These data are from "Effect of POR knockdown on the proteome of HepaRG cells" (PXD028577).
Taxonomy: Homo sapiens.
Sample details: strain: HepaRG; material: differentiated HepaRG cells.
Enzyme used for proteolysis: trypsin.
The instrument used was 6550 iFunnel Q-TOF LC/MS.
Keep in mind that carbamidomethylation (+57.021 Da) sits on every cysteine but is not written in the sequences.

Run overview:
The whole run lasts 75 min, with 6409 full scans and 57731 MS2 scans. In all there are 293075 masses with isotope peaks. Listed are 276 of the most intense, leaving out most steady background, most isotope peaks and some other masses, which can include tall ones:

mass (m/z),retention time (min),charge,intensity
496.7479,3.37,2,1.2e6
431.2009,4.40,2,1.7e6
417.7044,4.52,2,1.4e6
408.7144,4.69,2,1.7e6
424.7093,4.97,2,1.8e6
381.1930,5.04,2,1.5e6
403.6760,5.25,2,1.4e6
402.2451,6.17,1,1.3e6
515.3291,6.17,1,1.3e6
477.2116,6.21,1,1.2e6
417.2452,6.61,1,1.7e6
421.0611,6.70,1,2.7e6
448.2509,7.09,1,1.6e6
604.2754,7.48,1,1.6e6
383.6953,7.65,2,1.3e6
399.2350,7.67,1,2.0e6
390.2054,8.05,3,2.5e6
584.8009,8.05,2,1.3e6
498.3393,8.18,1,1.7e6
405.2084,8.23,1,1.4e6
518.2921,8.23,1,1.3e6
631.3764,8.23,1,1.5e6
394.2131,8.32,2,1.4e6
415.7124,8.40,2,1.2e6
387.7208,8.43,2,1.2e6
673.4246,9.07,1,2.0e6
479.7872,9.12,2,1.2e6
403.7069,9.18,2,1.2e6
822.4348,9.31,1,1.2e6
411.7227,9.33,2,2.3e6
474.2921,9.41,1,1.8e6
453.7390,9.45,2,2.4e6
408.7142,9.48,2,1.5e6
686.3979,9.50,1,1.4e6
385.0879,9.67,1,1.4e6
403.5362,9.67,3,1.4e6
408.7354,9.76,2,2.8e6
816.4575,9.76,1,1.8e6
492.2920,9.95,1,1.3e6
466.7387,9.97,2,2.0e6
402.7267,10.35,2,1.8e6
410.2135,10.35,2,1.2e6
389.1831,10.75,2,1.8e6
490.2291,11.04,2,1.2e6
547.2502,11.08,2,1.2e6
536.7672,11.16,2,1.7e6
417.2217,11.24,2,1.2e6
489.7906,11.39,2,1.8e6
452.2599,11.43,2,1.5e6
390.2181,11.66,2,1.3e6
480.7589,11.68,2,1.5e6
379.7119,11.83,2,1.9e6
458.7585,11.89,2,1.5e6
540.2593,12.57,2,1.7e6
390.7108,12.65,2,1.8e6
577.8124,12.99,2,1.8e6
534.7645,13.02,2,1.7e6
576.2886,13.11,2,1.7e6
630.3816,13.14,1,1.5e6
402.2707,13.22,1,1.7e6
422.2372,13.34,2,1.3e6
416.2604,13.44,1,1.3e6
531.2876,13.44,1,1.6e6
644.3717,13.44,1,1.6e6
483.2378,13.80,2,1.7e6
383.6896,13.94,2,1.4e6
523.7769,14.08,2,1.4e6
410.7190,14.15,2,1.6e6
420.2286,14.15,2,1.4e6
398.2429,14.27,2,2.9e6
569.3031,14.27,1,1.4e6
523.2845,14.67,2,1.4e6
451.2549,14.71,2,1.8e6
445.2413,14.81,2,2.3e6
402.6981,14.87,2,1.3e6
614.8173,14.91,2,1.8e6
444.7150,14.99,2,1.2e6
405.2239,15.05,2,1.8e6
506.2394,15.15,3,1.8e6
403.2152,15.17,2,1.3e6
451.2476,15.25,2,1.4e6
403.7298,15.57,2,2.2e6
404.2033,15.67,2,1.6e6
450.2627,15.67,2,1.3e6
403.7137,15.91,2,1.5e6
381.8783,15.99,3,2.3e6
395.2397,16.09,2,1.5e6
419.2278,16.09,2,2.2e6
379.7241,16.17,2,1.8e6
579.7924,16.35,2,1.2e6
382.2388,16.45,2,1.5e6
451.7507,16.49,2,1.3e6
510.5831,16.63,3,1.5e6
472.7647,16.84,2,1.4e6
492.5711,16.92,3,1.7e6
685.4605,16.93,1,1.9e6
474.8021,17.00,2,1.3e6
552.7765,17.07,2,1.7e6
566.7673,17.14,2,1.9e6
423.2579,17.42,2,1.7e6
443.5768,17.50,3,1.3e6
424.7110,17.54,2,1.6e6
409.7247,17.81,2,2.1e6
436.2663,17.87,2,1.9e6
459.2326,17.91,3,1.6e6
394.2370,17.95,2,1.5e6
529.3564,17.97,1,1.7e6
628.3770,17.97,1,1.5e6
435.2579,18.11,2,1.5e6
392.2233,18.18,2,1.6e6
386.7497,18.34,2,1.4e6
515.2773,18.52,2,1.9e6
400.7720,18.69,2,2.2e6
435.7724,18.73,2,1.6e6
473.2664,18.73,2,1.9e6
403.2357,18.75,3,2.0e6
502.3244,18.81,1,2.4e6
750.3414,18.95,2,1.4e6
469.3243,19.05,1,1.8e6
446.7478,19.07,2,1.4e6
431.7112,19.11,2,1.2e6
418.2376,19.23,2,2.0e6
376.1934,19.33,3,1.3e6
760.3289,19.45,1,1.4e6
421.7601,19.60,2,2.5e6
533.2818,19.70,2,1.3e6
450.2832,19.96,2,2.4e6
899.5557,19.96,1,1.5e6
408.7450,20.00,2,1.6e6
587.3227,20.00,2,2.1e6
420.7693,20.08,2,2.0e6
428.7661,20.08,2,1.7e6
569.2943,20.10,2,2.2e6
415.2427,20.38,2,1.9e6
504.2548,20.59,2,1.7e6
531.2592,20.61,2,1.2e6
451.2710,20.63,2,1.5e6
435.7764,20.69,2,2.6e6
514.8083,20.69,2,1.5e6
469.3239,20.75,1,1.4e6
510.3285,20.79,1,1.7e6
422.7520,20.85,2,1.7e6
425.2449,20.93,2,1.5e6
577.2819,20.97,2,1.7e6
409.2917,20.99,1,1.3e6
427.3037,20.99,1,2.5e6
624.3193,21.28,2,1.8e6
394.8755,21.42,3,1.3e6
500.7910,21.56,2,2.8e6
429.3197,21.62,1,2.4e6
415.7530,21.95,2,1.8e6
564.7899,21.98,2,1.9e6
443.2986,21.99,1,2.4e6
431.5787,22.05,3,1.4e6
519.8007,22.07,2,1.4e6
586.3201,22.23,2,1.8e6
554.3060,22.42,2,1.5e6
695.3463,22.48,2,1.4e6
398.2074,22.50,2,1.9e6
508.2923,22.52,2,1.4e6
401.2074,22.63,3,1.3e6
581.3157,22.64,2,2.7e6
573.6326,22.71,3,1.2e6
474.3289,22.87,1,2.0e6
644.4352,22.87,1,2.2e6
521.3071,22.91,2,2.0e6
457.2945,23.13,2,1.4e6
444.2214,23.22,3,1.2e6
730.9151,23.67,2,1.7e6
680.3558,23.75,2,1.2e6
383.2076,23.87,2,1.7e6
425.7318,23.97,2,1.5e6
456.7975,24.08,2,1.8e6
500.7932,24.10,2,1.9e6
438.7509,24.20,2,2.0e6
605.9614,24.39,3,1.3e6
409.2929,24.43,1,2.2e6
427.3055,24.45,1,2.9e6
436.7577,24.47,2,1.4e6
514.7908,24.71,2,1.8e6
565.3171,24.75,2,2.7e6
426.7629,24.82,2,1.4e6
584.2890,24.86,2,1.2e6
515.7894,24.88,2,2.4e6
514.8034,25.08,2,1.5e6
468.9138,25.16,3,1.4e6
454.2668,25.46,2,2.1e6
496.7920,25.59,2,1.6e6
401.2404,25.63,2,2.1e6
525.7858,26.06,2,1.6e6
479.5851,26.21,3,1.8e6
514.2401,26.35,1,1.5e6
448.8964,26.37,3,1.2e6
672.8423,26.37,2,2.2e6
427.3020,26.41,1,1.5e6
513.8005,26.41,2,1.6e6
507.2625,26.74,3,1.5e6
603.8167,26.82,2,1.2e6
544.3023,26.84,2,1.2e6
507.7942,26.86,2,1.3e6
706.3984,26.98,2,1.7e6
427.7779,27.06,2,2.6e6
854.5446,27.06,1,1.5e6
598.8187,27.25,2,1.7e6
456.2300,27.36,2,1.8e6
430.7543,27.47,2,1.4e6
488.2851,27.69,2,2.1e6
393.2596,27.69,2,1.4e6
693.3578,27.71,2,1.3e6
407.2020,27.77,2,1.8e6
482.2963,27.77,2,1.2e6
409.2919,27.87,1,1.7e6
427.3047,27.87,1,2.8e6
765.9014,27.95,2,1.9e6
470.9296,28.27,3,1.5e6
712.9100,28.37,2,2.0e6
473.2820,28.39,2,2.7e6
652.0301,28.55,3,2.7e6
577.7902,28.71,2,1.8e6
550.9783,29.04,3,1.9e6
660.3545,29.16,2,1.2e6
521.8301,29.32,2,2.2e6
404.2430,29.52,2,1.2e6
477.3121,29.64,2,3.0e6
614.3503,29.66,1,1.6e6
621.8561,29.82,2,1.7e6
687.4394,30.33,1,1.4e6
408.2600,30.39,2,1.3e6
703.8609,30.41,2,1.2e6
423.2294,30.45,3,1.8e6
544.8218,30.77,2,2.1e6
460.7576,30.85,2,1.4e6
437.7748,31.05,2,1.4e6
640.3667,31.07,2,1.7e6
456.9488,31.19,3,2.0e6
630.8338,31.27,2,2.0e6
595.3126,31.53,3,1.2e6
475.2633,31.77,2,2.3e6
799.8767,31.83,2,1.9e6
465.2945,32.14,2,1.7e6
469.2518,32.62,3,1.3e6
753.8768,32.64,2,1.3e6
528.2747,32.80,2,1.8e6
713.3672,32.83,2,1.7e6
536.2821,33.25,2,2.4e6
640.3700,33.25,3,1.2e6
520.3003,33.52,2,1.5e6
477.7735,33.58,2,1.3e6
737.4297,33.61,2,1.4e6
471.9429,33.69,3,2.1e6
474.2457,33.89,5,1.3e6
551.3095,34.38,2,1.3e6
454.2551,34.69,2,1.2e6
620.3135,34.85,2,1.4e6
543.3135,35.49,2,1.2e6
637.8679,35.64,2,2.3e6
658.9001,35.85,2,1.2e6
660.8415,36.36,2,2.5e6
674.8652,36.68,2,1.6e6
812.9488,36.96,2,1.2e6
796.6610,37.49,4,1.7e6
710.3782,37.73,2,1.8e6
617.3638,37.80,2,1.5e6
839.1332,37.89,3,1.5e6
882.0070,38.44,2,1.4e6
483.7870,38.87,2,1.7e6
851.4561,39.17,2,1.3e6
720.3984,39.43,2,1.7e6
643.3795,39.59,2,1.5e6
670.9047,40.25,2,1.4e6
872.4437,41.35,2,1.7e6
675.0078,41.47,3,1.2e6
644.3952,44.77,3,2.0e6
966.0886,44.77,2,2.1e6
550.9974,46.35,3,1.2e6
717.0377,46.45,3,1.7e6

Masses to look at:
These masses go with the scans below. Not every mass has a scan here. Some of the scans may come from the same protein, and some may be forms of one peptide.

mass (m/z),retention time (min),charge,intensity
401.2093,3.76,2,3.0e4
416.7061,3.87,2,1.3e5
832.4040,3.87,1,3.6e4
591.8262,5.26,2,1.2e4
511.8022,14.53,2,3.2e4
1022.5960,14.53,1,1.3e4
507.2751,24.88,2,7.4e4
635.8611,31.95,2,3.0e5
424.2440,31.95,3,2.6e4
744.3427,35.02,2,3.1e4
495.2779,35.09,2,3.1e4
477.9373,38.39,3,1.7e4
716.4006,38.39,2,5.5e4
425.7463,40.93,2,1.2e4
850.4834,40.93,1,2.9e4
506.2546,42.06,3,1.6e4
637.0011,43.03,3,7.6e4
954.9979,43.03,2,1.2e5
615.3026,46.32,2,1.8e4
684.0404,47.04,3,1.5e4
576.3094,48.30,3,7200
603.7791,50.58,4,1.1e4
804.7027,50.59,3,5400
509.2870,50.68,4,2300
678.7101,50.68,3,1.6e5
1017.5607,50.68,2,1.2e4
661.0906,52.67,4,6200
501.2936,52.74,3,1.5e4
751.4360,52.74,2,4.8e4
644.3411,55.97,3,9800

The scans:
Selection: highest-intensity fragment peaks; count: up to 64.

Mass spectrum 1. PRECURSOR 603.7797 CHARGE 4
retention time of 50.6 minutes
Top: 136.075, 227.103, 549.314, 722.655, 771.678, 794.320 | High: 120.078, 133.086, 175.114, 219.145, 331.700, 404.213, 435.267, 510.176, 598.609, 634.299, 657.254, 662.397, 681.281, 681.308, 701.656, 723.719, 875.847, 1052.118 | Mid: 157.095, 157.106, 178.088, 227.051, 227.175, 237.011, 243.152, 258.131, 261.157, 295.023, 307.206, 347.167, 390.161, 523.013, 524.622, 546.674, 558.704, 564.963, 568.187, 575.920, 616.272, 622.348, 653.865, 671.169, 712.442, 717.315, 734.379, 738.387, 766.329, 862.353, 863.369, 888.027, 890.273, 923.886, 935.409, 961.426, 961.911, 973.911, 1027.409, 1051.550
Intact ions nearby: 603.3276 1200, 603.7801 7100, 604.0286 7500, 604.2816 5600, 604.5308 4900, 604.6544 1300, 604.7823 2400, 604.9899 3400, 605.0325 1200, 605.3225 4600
Explained peaks:
mz,ion
435.267,y3 +FIR
549.314,y4 +N
662.397,y5 +L
331.700,y5++
1051.550,y8 +PEY
961.426,y15++
157.106,y1-H2O
120.078,imm. F
136.075,imm. Y
Interpretation: VFIMDSCDELIPEYLNFIR with a potassium ion in place of a proton (+37.956 Da); the site is not settled
Assignment confidence: 0.40
Source protein: Heat shock protein HSP 90-beta (HSP90AB1, P08238), if the peptide is right

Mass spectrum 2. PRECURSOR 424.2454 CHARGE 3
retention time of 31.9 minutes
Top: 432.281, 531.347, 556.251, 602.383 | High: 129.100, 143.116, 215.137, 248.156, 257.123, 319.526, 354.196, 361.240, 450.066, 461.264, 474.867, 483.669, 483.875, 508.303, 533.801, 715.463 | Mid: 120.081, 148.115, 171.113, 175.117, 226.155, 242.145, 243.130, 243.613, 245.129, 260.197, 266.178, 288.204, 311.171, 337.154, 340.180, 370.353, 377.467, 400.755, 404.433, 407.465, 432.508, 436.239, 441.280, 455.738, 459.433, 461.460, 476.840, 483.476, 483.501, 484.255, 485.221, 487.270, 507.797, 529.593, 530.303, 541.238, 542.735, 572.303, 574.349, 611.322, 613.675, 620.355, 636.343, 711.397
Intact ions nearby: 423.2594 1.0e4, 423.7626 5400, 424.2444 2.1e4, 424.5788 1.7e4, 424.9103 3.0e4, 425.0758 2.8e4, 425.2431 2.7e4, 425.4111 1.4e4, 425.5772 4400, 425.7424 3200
Explained peaks:
mz,ion
248.156,y2 +TK
361.240,y3 +L
432.281,y4 +A
531.347,y5 +V
266.178,y5++
602.383,y6 +A
715.463,y7 +L
507.797,y10++ +PMA
257.123,b2 +QQ
485.221,b4 +PM
556.251,b5 +A
129.100,y1-H2O
337.154,b3-NH3
484.255,int(PMALA)
Interpretation: QQPMALAVALTK
Assignment confidence: 0.99
Source protein: Lysosomal alpha-glucosidase (GAA, P10253)

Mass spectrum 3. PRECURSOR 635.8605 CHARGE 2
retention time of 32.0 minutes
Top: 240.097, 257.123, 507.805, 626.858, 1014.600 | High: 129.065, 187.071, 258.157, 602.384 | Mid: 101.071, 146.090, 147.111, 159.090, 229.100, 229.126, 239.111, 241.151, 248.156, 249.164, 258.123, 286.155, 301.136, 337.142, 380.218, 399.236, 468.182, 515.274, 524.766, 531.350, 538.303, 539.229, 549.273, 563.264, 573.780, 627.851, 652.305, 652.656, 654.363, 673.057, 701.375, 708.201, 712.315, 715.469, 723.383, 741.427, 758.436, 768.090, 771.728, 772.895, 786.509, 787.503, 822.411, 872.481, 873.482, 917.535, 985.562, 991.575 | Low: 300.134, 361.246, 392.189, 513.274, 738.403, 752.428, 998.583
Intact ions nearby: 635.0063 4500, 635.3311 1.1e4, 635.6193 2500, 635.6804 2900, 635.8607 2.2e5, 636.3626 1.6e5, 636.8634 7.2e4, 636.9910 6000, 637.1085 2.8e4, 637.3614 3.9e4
Same neutral mass as scan 2, at another charge and at about the same time. Recurring here: scan 2's b2, y2, y3, y5, y6, y7 and y10++.
Explained peaks:
mz,ion
147.111,y1 +K
248.156,y2 +T
361.246,y3 +L
531.350,y5 +VA
602.384,y6 +A
715.469,y7 +L
786.509,y8 +A
917.535,y9 +M
1014.600,y10 +P
507.805,y10++
257.123,b2 +QQ
239.111,b2-H2O
240.097,b2-NH3
468.182,b4-NH3
539.229,b5-NH3
652.305,b6-NH3
822.411,b8-NH3
101.071,a1
229.126,a2
626.858,p-H2O++
229.100,int(PM)
300.134,int(PMA)
Interpretation: QQPMALAVALTK
Assignment confidence: 0.99
Source protein: Lysosomal alpha-glucosidase (GAA, P10253)

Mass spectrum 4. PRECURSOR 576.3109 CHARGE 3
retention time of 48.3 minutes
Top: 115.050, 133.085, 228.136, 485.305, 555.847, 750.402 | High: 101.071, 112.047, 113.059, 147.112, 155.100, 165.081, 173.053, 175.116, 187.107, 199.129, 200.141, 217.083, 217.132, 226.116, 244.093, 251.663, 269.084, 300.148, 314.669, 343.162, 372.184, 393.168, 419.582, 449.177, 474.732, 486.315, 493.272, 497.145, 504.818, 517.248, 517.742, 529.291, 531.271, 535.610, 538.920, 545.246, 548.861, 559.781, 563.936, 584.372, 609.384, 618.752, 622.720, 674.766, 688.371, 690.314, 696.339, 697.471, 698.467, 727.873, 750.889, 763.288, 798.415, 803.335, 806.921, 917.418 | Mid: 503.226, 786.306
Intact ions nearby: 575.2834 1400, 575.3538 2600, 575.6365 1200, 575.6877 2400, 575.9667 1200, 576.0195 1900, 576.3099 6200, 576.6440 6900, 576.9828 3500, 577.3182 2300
Explained peaks:
mz,ion
147.112,y1 +K
485.305,y4 +PQI
584.372,y5 +V
697.471,y6 +I
750.402,y12++
115.050,b1 +(+43.01)-A
228.136,b2 +L
798.415,y13-NH3++
200.141,a2
545.246,int(PFWN)
803.335,int(PFWNEE)
101.071,imm. Q
Interpretation: (+43.01)-ALPFWNEEIVPQIK
Assignment confidence: 0.40
Source protein: Phosphoglycerate mutase 1 (PGAM1, P18669) (or a close relative), if the peptide is right

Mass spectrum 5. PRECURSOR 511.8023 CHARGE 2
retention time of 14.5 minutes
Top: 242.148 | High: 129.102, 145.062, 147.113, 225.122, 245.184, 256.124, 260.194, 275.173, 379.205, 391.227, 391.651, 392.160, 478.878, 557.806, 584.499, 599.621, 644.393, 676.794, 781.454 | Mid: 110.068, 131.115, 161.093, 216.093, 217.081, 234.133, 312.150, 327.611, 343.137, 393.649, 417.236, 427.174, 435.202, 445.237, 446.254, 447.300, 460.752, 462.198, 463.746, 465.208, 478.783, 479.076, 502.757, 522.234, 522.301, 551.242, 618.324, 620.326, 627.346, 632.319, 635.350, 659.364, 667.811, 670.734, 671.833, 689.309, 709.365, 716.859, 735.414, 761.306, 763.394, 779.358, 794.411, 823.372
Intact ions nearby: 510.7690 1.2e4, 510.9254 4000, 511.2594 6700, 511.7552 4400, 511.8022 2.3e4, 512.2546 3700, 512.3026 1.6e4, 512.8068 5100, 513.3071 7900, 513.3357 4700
Explained peaks:
mz,ion
147.113,y1 +K
260.194,y2 +I
644.393,y6
781.454,y7 +H
391.227,y7++
242.148,b2 +LQ
379.205,b3 +H
763.394,b7
129.102,y1-H2O
446.254,y8-H2O++
225.122,b2-NH3
632.319,b6-H2O
735.414,a7
110.068,imm. H
Interpretation: LQHAAELIK
Assignment confidence: 0.99
Source protein: Programmed cell death 6-interacting protein (PDCD6IP, Q8WUM4)

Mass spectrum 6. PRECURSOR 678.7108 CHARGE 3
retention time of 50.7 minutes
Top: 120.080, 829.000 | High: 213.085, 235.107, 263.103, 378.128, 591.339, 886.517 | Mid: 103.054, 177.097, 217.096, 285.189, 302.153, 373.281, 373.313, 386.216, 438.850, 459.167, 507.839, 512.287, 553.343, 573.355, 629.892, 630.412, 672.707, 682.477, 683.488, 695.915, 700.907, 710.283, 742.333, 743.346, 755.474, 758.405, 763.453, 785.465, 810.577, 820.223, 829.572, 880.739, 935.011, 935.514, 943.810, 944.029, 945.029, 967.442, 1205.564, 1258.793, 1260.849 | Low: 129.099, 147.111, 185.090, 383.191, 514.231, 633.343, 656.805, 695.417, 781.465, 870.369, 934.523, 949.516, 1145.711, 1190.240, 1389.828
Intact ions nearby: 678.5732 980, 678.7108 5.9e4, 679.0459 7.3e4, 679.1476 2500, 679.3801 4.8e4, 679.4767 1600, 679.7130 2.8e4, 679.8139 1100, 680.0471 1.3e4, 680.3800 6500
Explained peaks:
mz,ion
147.111,y1 +K
373.281,y3 +LL
682.477,y6 +PLV
810.577,y7 +K
507.839,y9++ +GF
1145.711,y10 +M
573.355,y10++
1258.793,y11 +L
629.892,y11++
1389.828,y12 +M
695.417,y12++
829.000,y15++ +PGL
886.517,y16++ +D
591.339,y16+++
944.029,y17++ +D
263.103,b2 +FD
378.128,b3 +D
935.011,y17-H2O++
935.514,b17-H2O++
235.107,a2
672.707,p-H2O+++
185.090,int(DP-CO)
213.085,int(DP)
302.153,int(GLM)
383.191,int(DPGL)
512.287,int(PGLML)
120.080,imm. F
695.915,y12++ isotope
Interpretation: FDDPGLMLMGFKPLVLLK
Assignment confidence: 0.99
Source protein: X-ray repair cross-complementing protein 6 (XRCC6, P12956)

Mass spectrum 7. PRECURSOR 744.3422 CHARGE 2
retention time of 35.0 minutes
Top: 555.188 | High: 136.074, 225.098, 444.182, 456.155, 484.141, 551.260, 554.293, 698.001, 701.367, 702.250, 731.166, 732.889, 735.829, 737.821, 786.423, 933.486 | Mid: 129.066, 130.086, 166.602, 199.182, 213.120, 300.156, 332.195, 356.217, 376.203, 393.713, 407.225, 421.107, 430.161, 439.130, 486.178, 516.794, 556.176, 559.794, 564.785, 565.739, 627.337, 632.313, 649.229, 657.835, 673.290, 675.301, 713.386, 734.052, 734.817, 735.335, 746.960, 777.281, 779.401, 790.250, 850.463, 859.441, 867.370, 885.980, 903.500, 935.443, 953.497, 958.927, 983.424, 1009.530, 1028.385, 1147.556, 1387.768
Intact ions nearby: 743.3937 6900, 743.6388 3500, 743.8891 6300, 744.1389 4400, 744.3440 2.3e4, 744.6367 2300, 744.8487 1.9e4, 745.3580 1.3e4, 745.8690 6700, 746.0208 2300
Explained peaks: nothing assigned
Interpretation: no confident match

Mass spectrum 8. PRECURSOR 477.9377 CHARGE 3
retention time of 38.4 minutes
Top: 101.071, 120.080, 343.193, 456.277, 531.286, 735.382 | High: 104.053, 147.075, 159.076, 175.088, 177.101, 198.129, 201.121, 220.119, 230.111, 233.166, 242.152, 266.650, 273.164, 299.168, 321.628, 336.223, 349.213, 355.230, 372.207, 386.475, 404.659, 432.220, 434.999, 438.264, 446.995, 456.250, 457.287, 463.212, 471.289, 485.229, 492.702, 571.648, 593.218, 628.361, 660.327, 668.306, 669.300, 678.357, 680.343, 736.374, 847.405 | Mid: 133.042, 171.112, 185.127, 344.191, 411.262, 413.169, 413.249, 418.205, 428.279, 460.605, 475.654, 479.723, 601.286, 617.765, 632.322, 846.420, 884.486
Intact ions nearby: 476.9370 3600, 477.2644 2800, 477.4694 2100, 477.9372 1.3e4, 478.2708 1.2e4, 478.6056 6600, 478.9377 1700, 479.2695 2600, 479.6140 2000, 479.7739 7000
Explained peaks:
mz,ion
418.205,y3 +QDR
531.286,y4 +I
678.357,y5 +F
735.382,y6 +G
432.220,y7++ +Q
159.076,b2 +TG
230.111,b3 +A
343.193,b4 +L
456.277,b5 +L
846.420,y7-NH3
628.361,y11-H2O++
438.264,b5-H2O
884.486,b9-NH3
299.168,int(LQG)
355.230,int(LLQ)
101.071,imm. Q
120.080,imm. F
Interpretation: TGALLLQGFIQDR
Assignment confidence: 0.99
Source protein: Apoptosis regulator BAX (BAX, Q07812)

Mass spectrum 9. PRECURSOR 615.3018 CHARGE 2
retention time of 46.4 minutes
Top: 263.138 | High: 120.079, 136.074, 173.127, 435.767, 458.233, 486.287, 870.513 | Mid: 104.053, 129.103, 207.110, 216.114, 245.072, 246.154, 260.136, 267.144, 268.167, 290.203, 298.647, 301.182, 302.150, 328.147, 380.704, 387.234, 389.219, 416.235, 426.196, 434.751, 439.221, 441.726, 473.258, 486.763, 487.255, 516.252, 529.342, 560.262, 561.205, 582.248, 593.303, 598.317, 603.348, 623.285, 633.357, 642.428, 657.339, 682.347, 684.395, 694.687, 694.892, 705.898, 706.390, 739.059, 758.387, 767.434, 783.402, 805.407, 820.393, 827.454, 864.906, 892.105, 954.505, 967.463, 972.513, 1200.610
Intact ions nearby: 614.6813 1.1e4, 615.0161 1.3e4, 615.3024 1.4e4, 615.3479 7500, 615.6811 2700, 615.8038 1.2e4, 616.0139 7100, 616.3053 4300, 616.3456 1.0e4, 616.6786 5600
Explained peaks:
mz,ion
263.138,y2 +PF
426.196,y3 +Y
657.339,b6
967.463,b8 +FY
260.136,a2
389.219,int(LGAF)
120.079,imm. F
136.074,imm. Y
Interpretation: WTQLGAFYPF
Assignment confidence: 0.40
Source protein: Lysosomal alpha-glucosidase (GAA, P10253), if the peptide is right

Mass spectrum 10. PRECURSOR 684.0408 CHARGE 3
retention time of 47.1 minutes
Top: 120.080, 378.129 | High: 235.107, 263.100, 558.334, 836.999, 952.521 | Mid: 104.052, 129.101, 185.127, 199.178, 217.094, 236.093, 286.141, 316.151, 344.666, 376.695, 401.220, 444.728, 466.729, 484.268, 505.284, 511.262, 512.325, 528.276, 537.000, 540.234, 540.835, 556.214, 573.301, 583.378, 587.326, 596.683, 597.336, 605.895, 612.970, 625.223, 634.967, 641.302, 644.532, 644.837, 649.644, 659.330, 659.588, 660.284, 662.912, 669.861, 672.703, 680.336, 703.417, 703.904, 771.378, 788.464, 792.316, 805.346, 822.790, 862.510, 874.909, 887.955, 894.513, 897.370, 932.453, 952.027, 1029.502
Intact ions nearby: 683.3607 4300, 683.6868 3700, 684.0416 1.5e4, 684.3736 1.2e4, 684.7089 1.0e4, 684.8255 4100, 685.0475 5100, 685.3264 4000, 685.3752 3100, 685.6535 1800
Explained peaks:
mz,ion
703.417,y12++
788.464,y14++ +GL
836.999,y15++ +P
558.334,y15+++
894.513,y16++ +D
952.027,y17++ +D
263.100,b2 +FD
378.129,b3 +D
792.316,b7
952.521,b17++
129.101,y1-H2O
862.510,y16-CH4SO++
235.107,a2
104.052,imm. M
120.080,imm. F
Interpretation: FDDPGLM(+15.99)LMGFKPLVLLK
Assignment confidence: 0.45
Alternatives: FDDPGLMLM(+15.99)GFKPLVLLK 0.45
Source protein: X-ray repair cross-complementing protein 6 (XRCC6, P12956)

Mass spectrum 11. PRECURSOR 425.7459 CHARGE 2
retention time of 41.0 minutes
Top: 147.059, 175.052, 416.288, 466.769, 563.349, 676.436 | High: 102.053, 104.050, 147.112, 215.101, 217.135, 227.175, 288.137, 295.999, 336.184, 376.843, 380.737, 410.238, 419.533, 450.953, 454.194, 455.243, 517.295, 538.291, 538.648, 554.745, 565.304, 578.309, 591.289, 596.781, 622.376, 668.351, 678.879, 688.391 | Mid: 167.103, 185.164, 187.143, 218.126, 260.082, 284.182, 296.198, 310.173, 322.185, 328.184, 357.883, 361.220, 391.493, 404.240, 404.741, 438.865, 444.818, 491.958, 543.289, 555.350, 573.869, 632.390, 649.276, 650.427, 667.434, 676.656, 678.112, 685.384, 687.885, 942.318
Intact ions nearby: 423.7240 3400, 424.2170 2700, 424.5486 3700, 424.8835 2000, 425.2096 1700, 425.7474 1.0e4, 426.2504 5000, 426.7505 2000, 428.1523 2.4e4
Explained peaks:
mz,ion
147.112,y1 +K
416.288,y4 +VGI
563.349,y5 +F
676.436,y6 +I
175.052,b1 +(+43.01)-M
288.137,b2 +I
591.289,b5 +FVG
147.059,a1
Interpretation: (+43.01)-MIFVGIK
Assignment confidence: 0.90
Source protein: Cytochrome c (CYCS, P99999)

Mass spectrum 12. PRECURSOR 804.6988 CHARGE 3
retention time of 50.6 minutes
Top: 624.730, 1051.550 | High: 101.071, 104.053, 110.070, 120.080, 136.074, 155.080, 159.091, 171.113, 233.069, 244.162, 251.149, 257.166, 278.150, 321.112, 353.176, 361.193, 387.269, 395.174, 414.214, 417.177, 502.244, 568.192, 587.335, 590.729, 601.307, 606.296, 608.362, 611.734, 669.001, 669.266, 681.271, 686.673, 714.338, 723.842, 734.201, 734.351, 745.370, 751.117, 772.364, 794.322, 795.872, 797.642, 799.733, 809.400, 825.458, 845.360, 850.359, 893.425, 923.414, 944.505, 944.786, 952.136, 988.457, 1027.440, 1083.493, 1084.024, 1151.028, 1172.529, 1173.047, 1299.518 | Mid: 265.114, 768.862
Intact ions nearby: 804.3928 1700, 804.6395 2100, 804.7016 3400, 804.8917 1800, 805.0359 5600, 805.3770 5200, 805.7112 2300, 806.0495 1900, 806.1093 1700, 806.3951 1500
Explained peaks:
mz,ion
825.458,y6
1051.550,y8 +PE
1083.493,y17++
606.296,b5
104.053,imm. M
120.080,imm. F
136.074,imm. Y
Interpretation: VFIMDSCDELIPEYLNFIR with a calcium ion in place of two protons (+37.947 Da); the site is not settled
Assignment confidence: 0.40
Source protein: Heat shock protein HSP 90-beta (HSP90AB1, P08238), if the peptide is right

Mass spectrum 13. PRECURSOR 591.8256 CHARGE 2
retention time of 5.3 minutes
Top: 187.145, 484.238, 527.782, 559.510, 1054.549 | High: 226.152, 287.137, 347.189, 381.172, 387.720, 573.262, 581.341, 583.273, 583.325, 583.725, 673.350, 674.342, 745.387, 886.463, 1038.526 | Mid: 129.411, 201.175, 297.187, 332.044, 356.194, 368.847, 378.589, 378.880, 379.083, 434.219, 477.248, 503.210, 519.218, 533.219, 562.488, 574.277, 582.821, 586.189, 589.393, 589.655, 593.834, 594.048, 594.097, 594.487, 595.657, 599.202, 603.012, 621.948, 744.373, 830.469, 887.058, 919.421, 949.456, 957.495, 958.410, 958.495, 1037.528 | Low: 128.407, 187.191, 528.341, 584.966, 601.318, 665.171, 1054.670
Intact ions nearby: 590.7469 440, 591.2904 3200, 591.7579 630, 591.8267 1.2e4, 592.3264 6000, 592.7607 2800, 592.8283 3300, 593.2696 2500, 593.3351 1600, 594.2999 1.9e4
Explained peaks:
mz,ion
347.189,y3 +AEK
673.350,y7
886.463,y10 +AAA
957.495,y11 +A
1054.549,y12 +P
527.782,y12++
226.152,b2 +KP
297.187,b3 +A
581.341,b7
1037.528,y12-NH3
582.821,p-H2O++
583.325,p-NH3++
Interpretation: KPAAAAAPGTAEK
Assignment confidence: 0.95
Source protein: Serpin H1 (SERPINH1, P50454)

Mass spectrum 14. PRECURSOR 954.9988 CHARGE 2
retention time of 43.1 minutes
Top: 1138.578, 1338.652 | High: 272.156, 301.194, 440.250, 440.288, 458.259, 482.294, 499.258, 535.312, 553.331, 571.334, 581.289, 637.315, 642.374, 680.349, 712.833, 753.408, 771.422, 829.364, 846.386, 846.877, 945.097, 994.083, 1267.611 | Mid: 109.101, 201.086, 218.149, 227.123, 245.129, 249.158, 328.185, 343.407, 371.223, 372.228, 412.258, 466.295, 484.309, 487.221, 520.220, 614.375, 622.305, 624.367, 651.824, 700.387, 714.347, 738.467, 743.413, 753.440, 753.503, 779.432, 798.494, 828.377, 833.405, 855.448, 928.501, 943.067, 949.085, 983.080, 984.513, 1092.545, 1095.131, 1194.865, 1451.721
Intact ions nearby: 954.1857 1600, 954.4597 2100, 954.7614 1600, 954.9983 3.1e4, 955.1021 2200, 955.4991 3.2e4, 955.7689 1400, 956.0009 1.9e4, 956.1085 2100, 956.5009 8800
Explained peaks:
mz,ion
218.149,y2 +AK
581.289,y5 +TDF
680.349,y6 +V
779.432,y7 +V
1138.578,y10 +PDF
1267.611,y11 +E
1338.652,y12 +A
1451.721,y13 +L
371.223,b4
458.259,b5 +S
571.334,b6 +L
642.374,b7 +A
771.422,b8 +E
440.250,b5-H2O
553.331,b6-H2O
624.367,b7-H2O
753.408,b8-H2O
201.086,int(AE)
Interpretation: SLVASLAEPDFVVTDFAK
Assignment confidence: 0.99
Source protein: Ubiquitin-like modifier-activating enzyme 1 (UBA1, P22314)

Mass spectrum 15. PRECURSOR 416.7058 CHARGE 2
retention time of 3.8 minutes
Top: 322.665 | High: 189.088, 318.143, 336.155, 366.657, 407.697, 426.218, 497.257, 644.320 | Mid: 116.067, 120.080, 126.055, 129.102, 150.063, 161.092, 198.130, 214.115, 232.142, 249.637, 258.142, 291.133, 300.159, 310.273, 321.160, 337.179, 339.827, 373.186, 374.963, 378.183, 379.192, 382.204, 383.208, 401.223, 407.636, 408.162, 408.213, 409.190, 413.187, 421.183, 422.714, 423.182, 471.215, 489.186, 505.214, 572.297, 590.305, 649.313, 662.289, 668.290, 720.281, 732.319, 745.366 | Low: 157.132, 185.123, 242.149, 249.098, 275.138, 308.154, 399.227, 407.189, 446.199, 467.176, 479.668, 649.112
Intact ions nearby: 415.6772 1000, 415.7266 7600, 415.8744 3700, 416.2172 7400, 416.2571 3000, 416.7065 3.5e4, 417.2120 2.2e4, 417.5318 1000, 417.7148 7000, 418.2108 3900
Explained peaks:
mz,ion
232.142,y2 +GR
426.218,y4 +GH
497.257,y5 +A
644.320,y6 +F
322.665,y6++
745.366,y7 +T
373.186,y7++
189.088,b2 +ST
336.155,b3 +F
407.189,b4 +A
409.190,y4-NH3
318.143,b3-H2O
446.199,b5-H2O
161.092,a2
308.154,a3
379.192,a4
407.697,p-H2O++
120.080,imm. F
Interpretation: STFAGHGR
Assignment confidence: 0.99
Source protein: Lysosomal alpha-glucosidase (GAA, P10253)

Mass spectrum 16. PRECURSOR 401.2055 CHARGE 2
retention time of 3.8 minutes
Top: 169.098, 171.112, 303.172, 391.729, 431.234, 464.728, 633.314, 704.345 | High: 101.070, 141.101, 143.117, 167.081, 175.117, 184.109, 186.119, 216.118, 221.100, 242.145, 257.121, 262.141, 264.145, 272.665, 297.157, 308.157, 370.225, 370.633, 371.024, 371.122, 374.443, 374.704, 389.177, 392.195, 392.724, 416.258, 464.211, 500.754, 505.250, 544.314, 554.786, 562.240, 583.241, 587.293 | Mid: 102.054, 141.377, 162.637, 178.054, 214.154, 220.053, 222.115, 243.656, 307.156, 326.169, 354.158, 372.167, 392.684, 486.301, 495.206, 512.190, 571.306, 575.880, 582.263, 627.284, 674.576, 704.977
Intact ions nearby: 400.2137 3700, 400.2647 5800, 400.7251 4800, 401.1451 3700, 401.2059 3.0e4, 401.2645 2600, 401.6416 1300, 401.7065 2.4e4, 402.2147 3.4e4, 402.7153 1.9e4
Explained peaks:
mz,ion
175.117,y1 +R
505.250,y4 +QAM
633.314,y5 +Q
704.345,y6 +A
169.098,b2 +PA
297.157,b3 +Q
627.284,b6 +QAM
141.101,a2
392.195,p-H2O++
392.684,p-NH3++
101.070,imm. Q
Interpretation: PAQQAMR
Assignment confidence: 0.80
Source protein: Lysosomal alpha-glucosidase (GAA, P10253), if the peptide is right

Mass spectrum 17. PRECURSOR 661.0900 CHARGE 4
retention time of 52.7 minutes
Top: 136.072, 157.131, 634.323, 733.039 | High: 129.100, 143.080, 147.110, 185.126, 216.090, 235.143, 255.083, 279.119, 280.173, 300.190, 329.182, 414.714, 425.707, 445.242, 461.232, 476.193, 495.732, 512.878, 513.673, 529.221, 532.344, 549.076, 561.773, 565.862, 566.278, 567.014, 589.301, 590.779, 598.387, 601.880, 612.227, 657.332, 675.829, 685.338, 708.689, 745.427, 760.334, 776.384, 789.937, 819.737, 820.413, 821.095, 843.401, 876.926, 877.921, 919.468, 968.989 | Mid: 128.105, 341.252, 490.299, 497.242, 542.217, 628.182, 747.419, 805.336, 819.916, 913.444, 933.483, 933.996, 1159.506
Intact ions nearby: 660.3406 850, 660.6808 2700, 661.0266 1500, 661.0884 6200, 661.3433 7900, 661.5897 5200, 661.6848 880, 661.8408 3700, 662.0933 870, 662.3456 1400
Explained peaks:
mz,ion
147.110,y1 +K
776.384,y7
445.242,y8++ +L
185.126,b2 +LA
129.100,y1-H2O
157.131,a2
136.072,imm. Y
Interpretation: LAYVAAGDLAPINAFIGGLAAQEVMK and a potassium ion in place of a proton (+37.956 Da), position not fixed by the fragments
Assignment confidence: 0.40
Source protein: Ubiquitin-like modifier-activating enzyme 1 (UBA1, P22314), if the peptide is right

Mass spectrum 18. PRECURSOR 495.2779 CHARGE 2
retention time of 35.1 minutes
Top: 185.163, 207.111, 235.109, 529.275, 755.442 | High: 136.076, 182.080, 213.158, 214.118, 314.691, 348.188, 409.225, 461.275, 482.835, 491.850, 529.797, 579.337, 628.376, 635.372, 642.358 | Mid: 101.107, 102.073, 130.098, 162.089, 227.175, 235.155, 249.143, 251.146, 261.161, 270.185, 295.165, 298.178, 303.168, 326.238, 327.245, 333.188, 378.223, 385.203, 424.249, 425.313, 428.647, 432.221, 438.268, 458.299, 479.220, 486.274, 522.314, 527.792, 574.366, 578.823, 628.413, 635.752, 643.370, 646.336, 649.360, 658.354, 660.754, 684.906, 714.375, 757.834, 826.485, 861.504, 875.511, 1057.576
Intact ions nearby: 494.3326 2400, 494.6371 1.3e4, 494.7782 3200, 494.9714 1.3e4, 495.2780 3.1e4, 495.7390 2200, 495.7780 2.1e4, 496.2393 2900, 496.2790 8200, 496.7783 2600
Explained peaks:
mz,ion
182.080,y1 +Y
295.165,y2 +L
432.221,y3 +H
529.275,y4 +P
642.358,y5 +L
755.442,y6 +L
378.223,y6++
826.485,y7 +A
235.109,b2 +YA
348.188,b3 +L
461.275,b4 +L
207.111,a2
486.274,p-H2O++
136.076,imm. Y
Interpretation: YALLPHLY
Assignment confidence: 0.99
Source protein: Lysosomal alpha-glucosidase (GAA, P10253)

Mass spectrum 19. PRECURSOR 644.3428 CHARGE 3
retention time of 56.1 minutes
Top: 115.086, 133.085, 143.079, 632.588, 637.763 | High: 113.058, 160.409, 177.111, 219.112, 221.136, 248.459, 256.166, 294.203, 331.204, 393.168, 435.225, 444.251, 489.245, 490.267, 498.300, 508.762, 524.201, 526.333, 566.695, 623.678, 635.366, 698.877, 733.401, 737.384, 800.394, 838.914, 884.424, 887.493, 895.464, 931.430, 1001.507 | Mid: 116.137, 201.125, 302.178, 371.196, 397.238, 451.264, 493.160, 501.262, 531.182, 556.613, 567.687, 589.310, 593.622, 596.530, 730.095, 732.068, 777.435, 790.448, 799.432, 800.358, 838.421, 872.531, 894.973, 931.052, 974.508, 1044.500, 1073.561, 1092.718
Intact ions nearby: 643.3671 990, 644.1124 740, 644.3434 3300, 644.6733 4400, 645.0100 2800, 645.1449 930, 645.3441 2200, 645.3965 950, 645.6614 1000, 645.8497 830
Explained peaks: nothing assigned
Interpretation: no confident match

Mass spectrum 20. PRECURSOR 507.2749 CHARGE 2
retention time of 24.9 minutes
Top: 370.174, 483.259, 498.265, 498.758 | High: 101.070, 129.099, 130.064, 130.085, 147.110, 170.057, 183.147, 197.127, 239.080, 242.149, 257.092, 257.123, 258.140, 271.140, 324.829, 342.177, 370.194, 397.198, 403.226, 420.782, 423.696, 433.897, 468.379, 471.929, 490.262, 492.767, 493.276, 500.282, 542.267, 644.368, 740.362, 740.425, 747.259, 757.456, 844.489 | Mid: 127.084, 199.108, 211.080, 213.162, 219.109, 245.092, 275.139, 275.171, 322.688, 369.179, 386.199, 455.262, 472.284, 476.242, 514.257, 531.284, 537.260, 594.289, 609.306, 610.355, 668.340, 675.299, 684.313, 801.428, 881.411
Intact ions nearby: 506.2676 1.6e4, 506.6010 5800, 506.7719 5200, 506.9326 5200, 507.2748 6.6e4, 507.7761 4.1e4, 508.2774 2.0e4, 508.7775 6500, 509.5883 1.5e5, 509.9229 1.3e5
Explained peaks:
mz,ion
147.110,y1 +K
275.171,y2 +Q
403.226,y3 +Q
531.284,y4 +Q
386.199,b4
483.259,b5 +P
370.194,b7++ +QQ
130.085,y1-NH3
258.140,y2-NH3
514.257,y4-NH3
369.179,b4-NH3
594.289,b6-NH3
498.265,p-H2O++
498.758,p-NH3++
101.070,imm. Q
Interpretation: AKADPQQQK
Assignment confidence: 0.90
Source protein: Protein FAM27D1 (FAM27D1, Q5T7N8)

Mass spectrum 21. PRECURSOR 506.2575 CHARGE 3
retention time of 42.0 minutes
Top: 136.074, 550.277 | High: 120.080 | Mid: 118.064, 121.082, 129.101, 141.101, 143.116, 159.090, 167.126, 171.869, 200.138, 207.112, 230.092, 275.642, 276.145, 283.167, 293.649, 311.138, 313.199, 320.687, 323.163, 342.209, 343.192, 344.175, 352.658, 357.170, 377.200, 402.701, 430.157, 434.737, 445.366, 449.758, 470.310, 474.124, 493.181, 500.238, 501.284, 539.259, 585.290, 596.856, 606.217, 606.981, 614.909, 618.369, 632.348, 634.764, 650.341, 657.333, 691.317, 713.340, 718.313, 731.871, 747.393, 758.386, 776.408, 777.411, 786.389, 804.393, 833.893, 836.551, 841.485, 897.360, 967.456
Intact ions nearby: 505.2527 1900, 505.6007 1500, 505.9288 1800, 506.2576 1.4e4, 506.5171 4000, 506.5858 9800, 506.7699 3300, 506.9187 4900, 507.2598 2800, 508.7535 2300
Explained peaks:
mz,ion
550.277,y4
275.642,y4++
713.340,y5 +Y
357.170,y5++
657.333,b6
804.393,b7 +F
967.456,b8 +Y
786.389,b7-H2O
500.238,p-H2O+++
311.138,int(FY)
343.192,int(TQL)
120.080,imm. F
136.074,imm. Y
159.090,imm. W
121.082,imm. F isotope
Interpretation: WTQLGAFYPFMR
Assignment confidence: 0.80
Source protein: Lysosomal alpha-glucosidase (GAA, P10253), if the peptide is right

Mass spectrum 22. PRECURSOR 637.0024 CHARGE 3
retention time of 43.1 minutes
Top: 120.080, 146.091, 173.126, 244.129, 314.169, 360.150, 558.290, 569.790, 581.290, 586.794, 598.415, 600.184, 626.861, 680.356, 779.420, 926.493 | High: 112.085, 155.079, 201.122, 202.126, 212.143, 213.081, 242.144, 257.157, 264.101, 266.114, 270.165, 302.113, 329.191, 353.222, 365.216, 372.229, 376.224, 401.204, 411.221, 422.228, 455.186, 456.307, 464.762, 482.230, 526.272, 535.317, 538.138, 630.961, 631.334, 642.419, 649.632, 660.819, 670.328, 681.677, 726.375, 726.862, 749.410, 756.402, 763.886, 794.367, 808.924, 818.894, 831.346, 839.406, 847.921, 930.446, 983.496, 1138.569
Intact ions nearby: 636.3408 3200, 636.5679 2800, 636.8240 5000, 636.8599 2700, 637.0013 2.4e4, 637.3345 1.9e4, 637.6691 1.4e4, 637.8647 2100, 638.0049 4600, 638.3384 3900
Same neutral mass as scan 14, at another charge and at about the same time. The peaks in common include that scan's y5, y6, y7 and y10.
Explained peaks:
mz,ion
365.216,y3 +FAK
581.290,y5 +TD
680.356,y6 +V
779.420,y7 +V
926.493,y8 +F
1138.569,y10 +PD
569.790,y10++
726.375,y13++ +LAE
201.122,b2 +SL
983.496,b10
660.819,y12-H2O++
173.126,a2
314.169,int(LAE)
360.150,int(PDF)
411.221,int(LAEP)
558.290,int(PDFVV)
120.080,imm. F
Interpretation: SLVASLAEPDFVVTDFAK
Assignment confidence: 0.90
Source protein: Ubiquitin-like modifier-activating enzyme 1 (UBA1, P22314)

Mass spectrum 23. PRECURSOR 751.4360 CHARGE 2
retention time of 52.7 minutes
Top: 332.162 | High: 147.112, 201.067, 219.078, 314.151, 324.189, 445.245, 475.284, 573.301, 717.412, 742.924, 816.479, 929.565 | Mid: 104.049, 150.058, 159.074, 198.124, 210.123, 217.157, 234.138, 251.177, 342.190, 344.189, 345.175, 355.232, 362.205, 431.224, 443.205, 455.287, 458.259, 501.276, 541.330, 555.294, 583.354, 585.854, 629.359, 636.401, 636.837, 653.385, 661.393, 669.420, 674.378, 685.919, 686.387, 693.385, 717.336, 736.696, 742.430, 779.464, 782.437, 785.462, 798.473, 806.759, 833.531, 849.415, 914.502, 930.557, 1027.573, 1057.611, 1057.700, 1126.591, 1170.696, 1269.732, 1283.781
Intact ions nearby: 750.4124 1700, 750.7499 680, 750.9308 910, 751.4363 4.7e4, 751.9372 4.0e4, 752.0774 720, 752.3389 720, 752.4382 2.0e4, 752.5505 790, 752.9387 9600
Explained peaks:
mz,ion
147.112,y1 +K
362.205,y3 +QS
475.284,y4 +L
717.412,y6 +EI
816.479,y7 +V
929.565,y8 +L
1057.611,y9 +Q
1170.696,y10 +L
585.854,y10++
1283.781,y11 +L
685.919,y12++ +S
219.078,b2 +MS
332.162,b3 +L
445.245,b4 +L
573.301,b5 +Q
686.387,b6 +L
785.462,b7 +V
914.502,b8 +E
1027.573,b9 +I
344.189,y3-H2O
345.175,y3-NH3
458.259,y4-NH3
798.473,y7-H2O
201.067,b2-H2O
314.151,b3-H2O
555.294,b5-H2O
742.430,p-H2O++
742.924,p-NH3++
355.232,int(LLQ)
455.287,int(LVEI)
104.049,imm. M
Interpretation: MSLLQLVEILQSK
Assignment confidence: 0.99
Source protein: Unconventional myosin-Ic (MYO1C, O00159)

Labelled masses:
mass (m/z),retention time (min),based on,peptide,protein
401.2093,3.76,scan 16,PAQQAMR (uncertain),"GAA, if the peptide is right"
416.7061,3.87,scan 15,STFAGHGR,GAA
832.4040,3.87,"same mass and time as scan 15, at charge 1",STFAGHGR,GAA
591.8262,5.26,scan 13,KPAAAAAPGTAEK,SERPINH1
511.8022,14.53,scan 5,LQHAAELIK,PDCD6IP
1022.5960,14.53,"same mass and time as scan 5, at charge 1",LQHAAELIK,PDCD6IP
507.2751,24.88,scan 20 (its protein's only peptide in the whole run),AKADPQQQK,FAM27D1 (rests on one peptide)
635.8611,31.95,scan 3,QQPMALAVALTK,GAA
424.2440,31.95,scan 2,QQPMALAVALTK,GAA
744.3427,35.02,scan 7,unassigned,-
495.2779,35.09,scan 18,YALLPHLY,GAA
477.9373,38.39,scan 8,TGALLLQGFIQDR,BAX
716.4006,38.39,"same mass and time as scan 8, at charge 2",TGALLLQGFIQDR,BAX
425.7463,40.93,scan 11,(+43.01)-MIFVGIK,CYCS
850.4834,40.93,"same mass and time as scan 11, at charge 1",(+43.01)-MIFVGIK,CYCS
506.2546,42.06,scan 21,WTQLGAFYPFMR (uncertain),"GAA, if the peptide is right"
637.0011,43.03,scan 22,SLVASLAEPDFVVTDFAK,UBA1
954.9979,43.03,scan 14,SLVASLAEPDFVVTDFAK,UBA1
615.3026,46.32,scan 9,WTQLGAFYPF (only a guess),"GAA, if the peptide is right"
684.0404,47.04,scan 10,FDDPGLM(+15.99)LMGFKPLVLLK (site uncertain),XRCC6
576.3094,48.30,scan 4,(+43.01)-ALPFWNEEIVPQIK (only a guess),"PGAM1 (or a close relative), if the peptide is right"
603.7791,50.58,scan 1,"VFIMDSCDELIPEYLNFIR, carrying a potassium ion in place of a proton (+37.956 Da) at an undetermined site (only a guess)","HSP90AB1, if the peptide is right"
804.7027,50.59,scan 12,VFIMDSCDELIPEYLNFIR with a calcium ion in place of two protons (+37.947 Da) (unlocalised) (only a guess),"HSP90AB1, if the peptide is right"
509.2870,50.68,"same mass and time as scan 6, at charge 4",FDDPGLMLMGFKPLVLLK,XRCC6
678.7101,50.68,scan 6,FDDPGLMLMGFKPLVLLK,XRCC6
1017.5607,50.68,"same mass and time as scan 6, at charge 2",FDDPGLMLMGFKPLVLLK,XRCC6
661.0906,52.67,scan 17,"LAYVAAGDLAPINAFIGGLAAQEVMK plus a potassium ion in place of a proton (+37.956 Da), site not determined (only a guess)","UBA1, if the peptide is right"
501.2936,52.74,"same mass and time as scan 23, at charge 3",MSLLQLVEILQSK,MYO1C
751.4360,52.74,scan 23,MSLLQLVEILQSK,MYO1C
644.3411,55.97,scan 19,unassigned,-

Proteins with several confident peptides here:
- Scans 2, 3, 15 and 18: 3 peptides of Lysosomal alpha-glucosidase (GAA, P10253). These scans cover residues 601-608, 703-710 and 838-849 of its 952 residues. Scans 9, 16 and 21 may belong here too.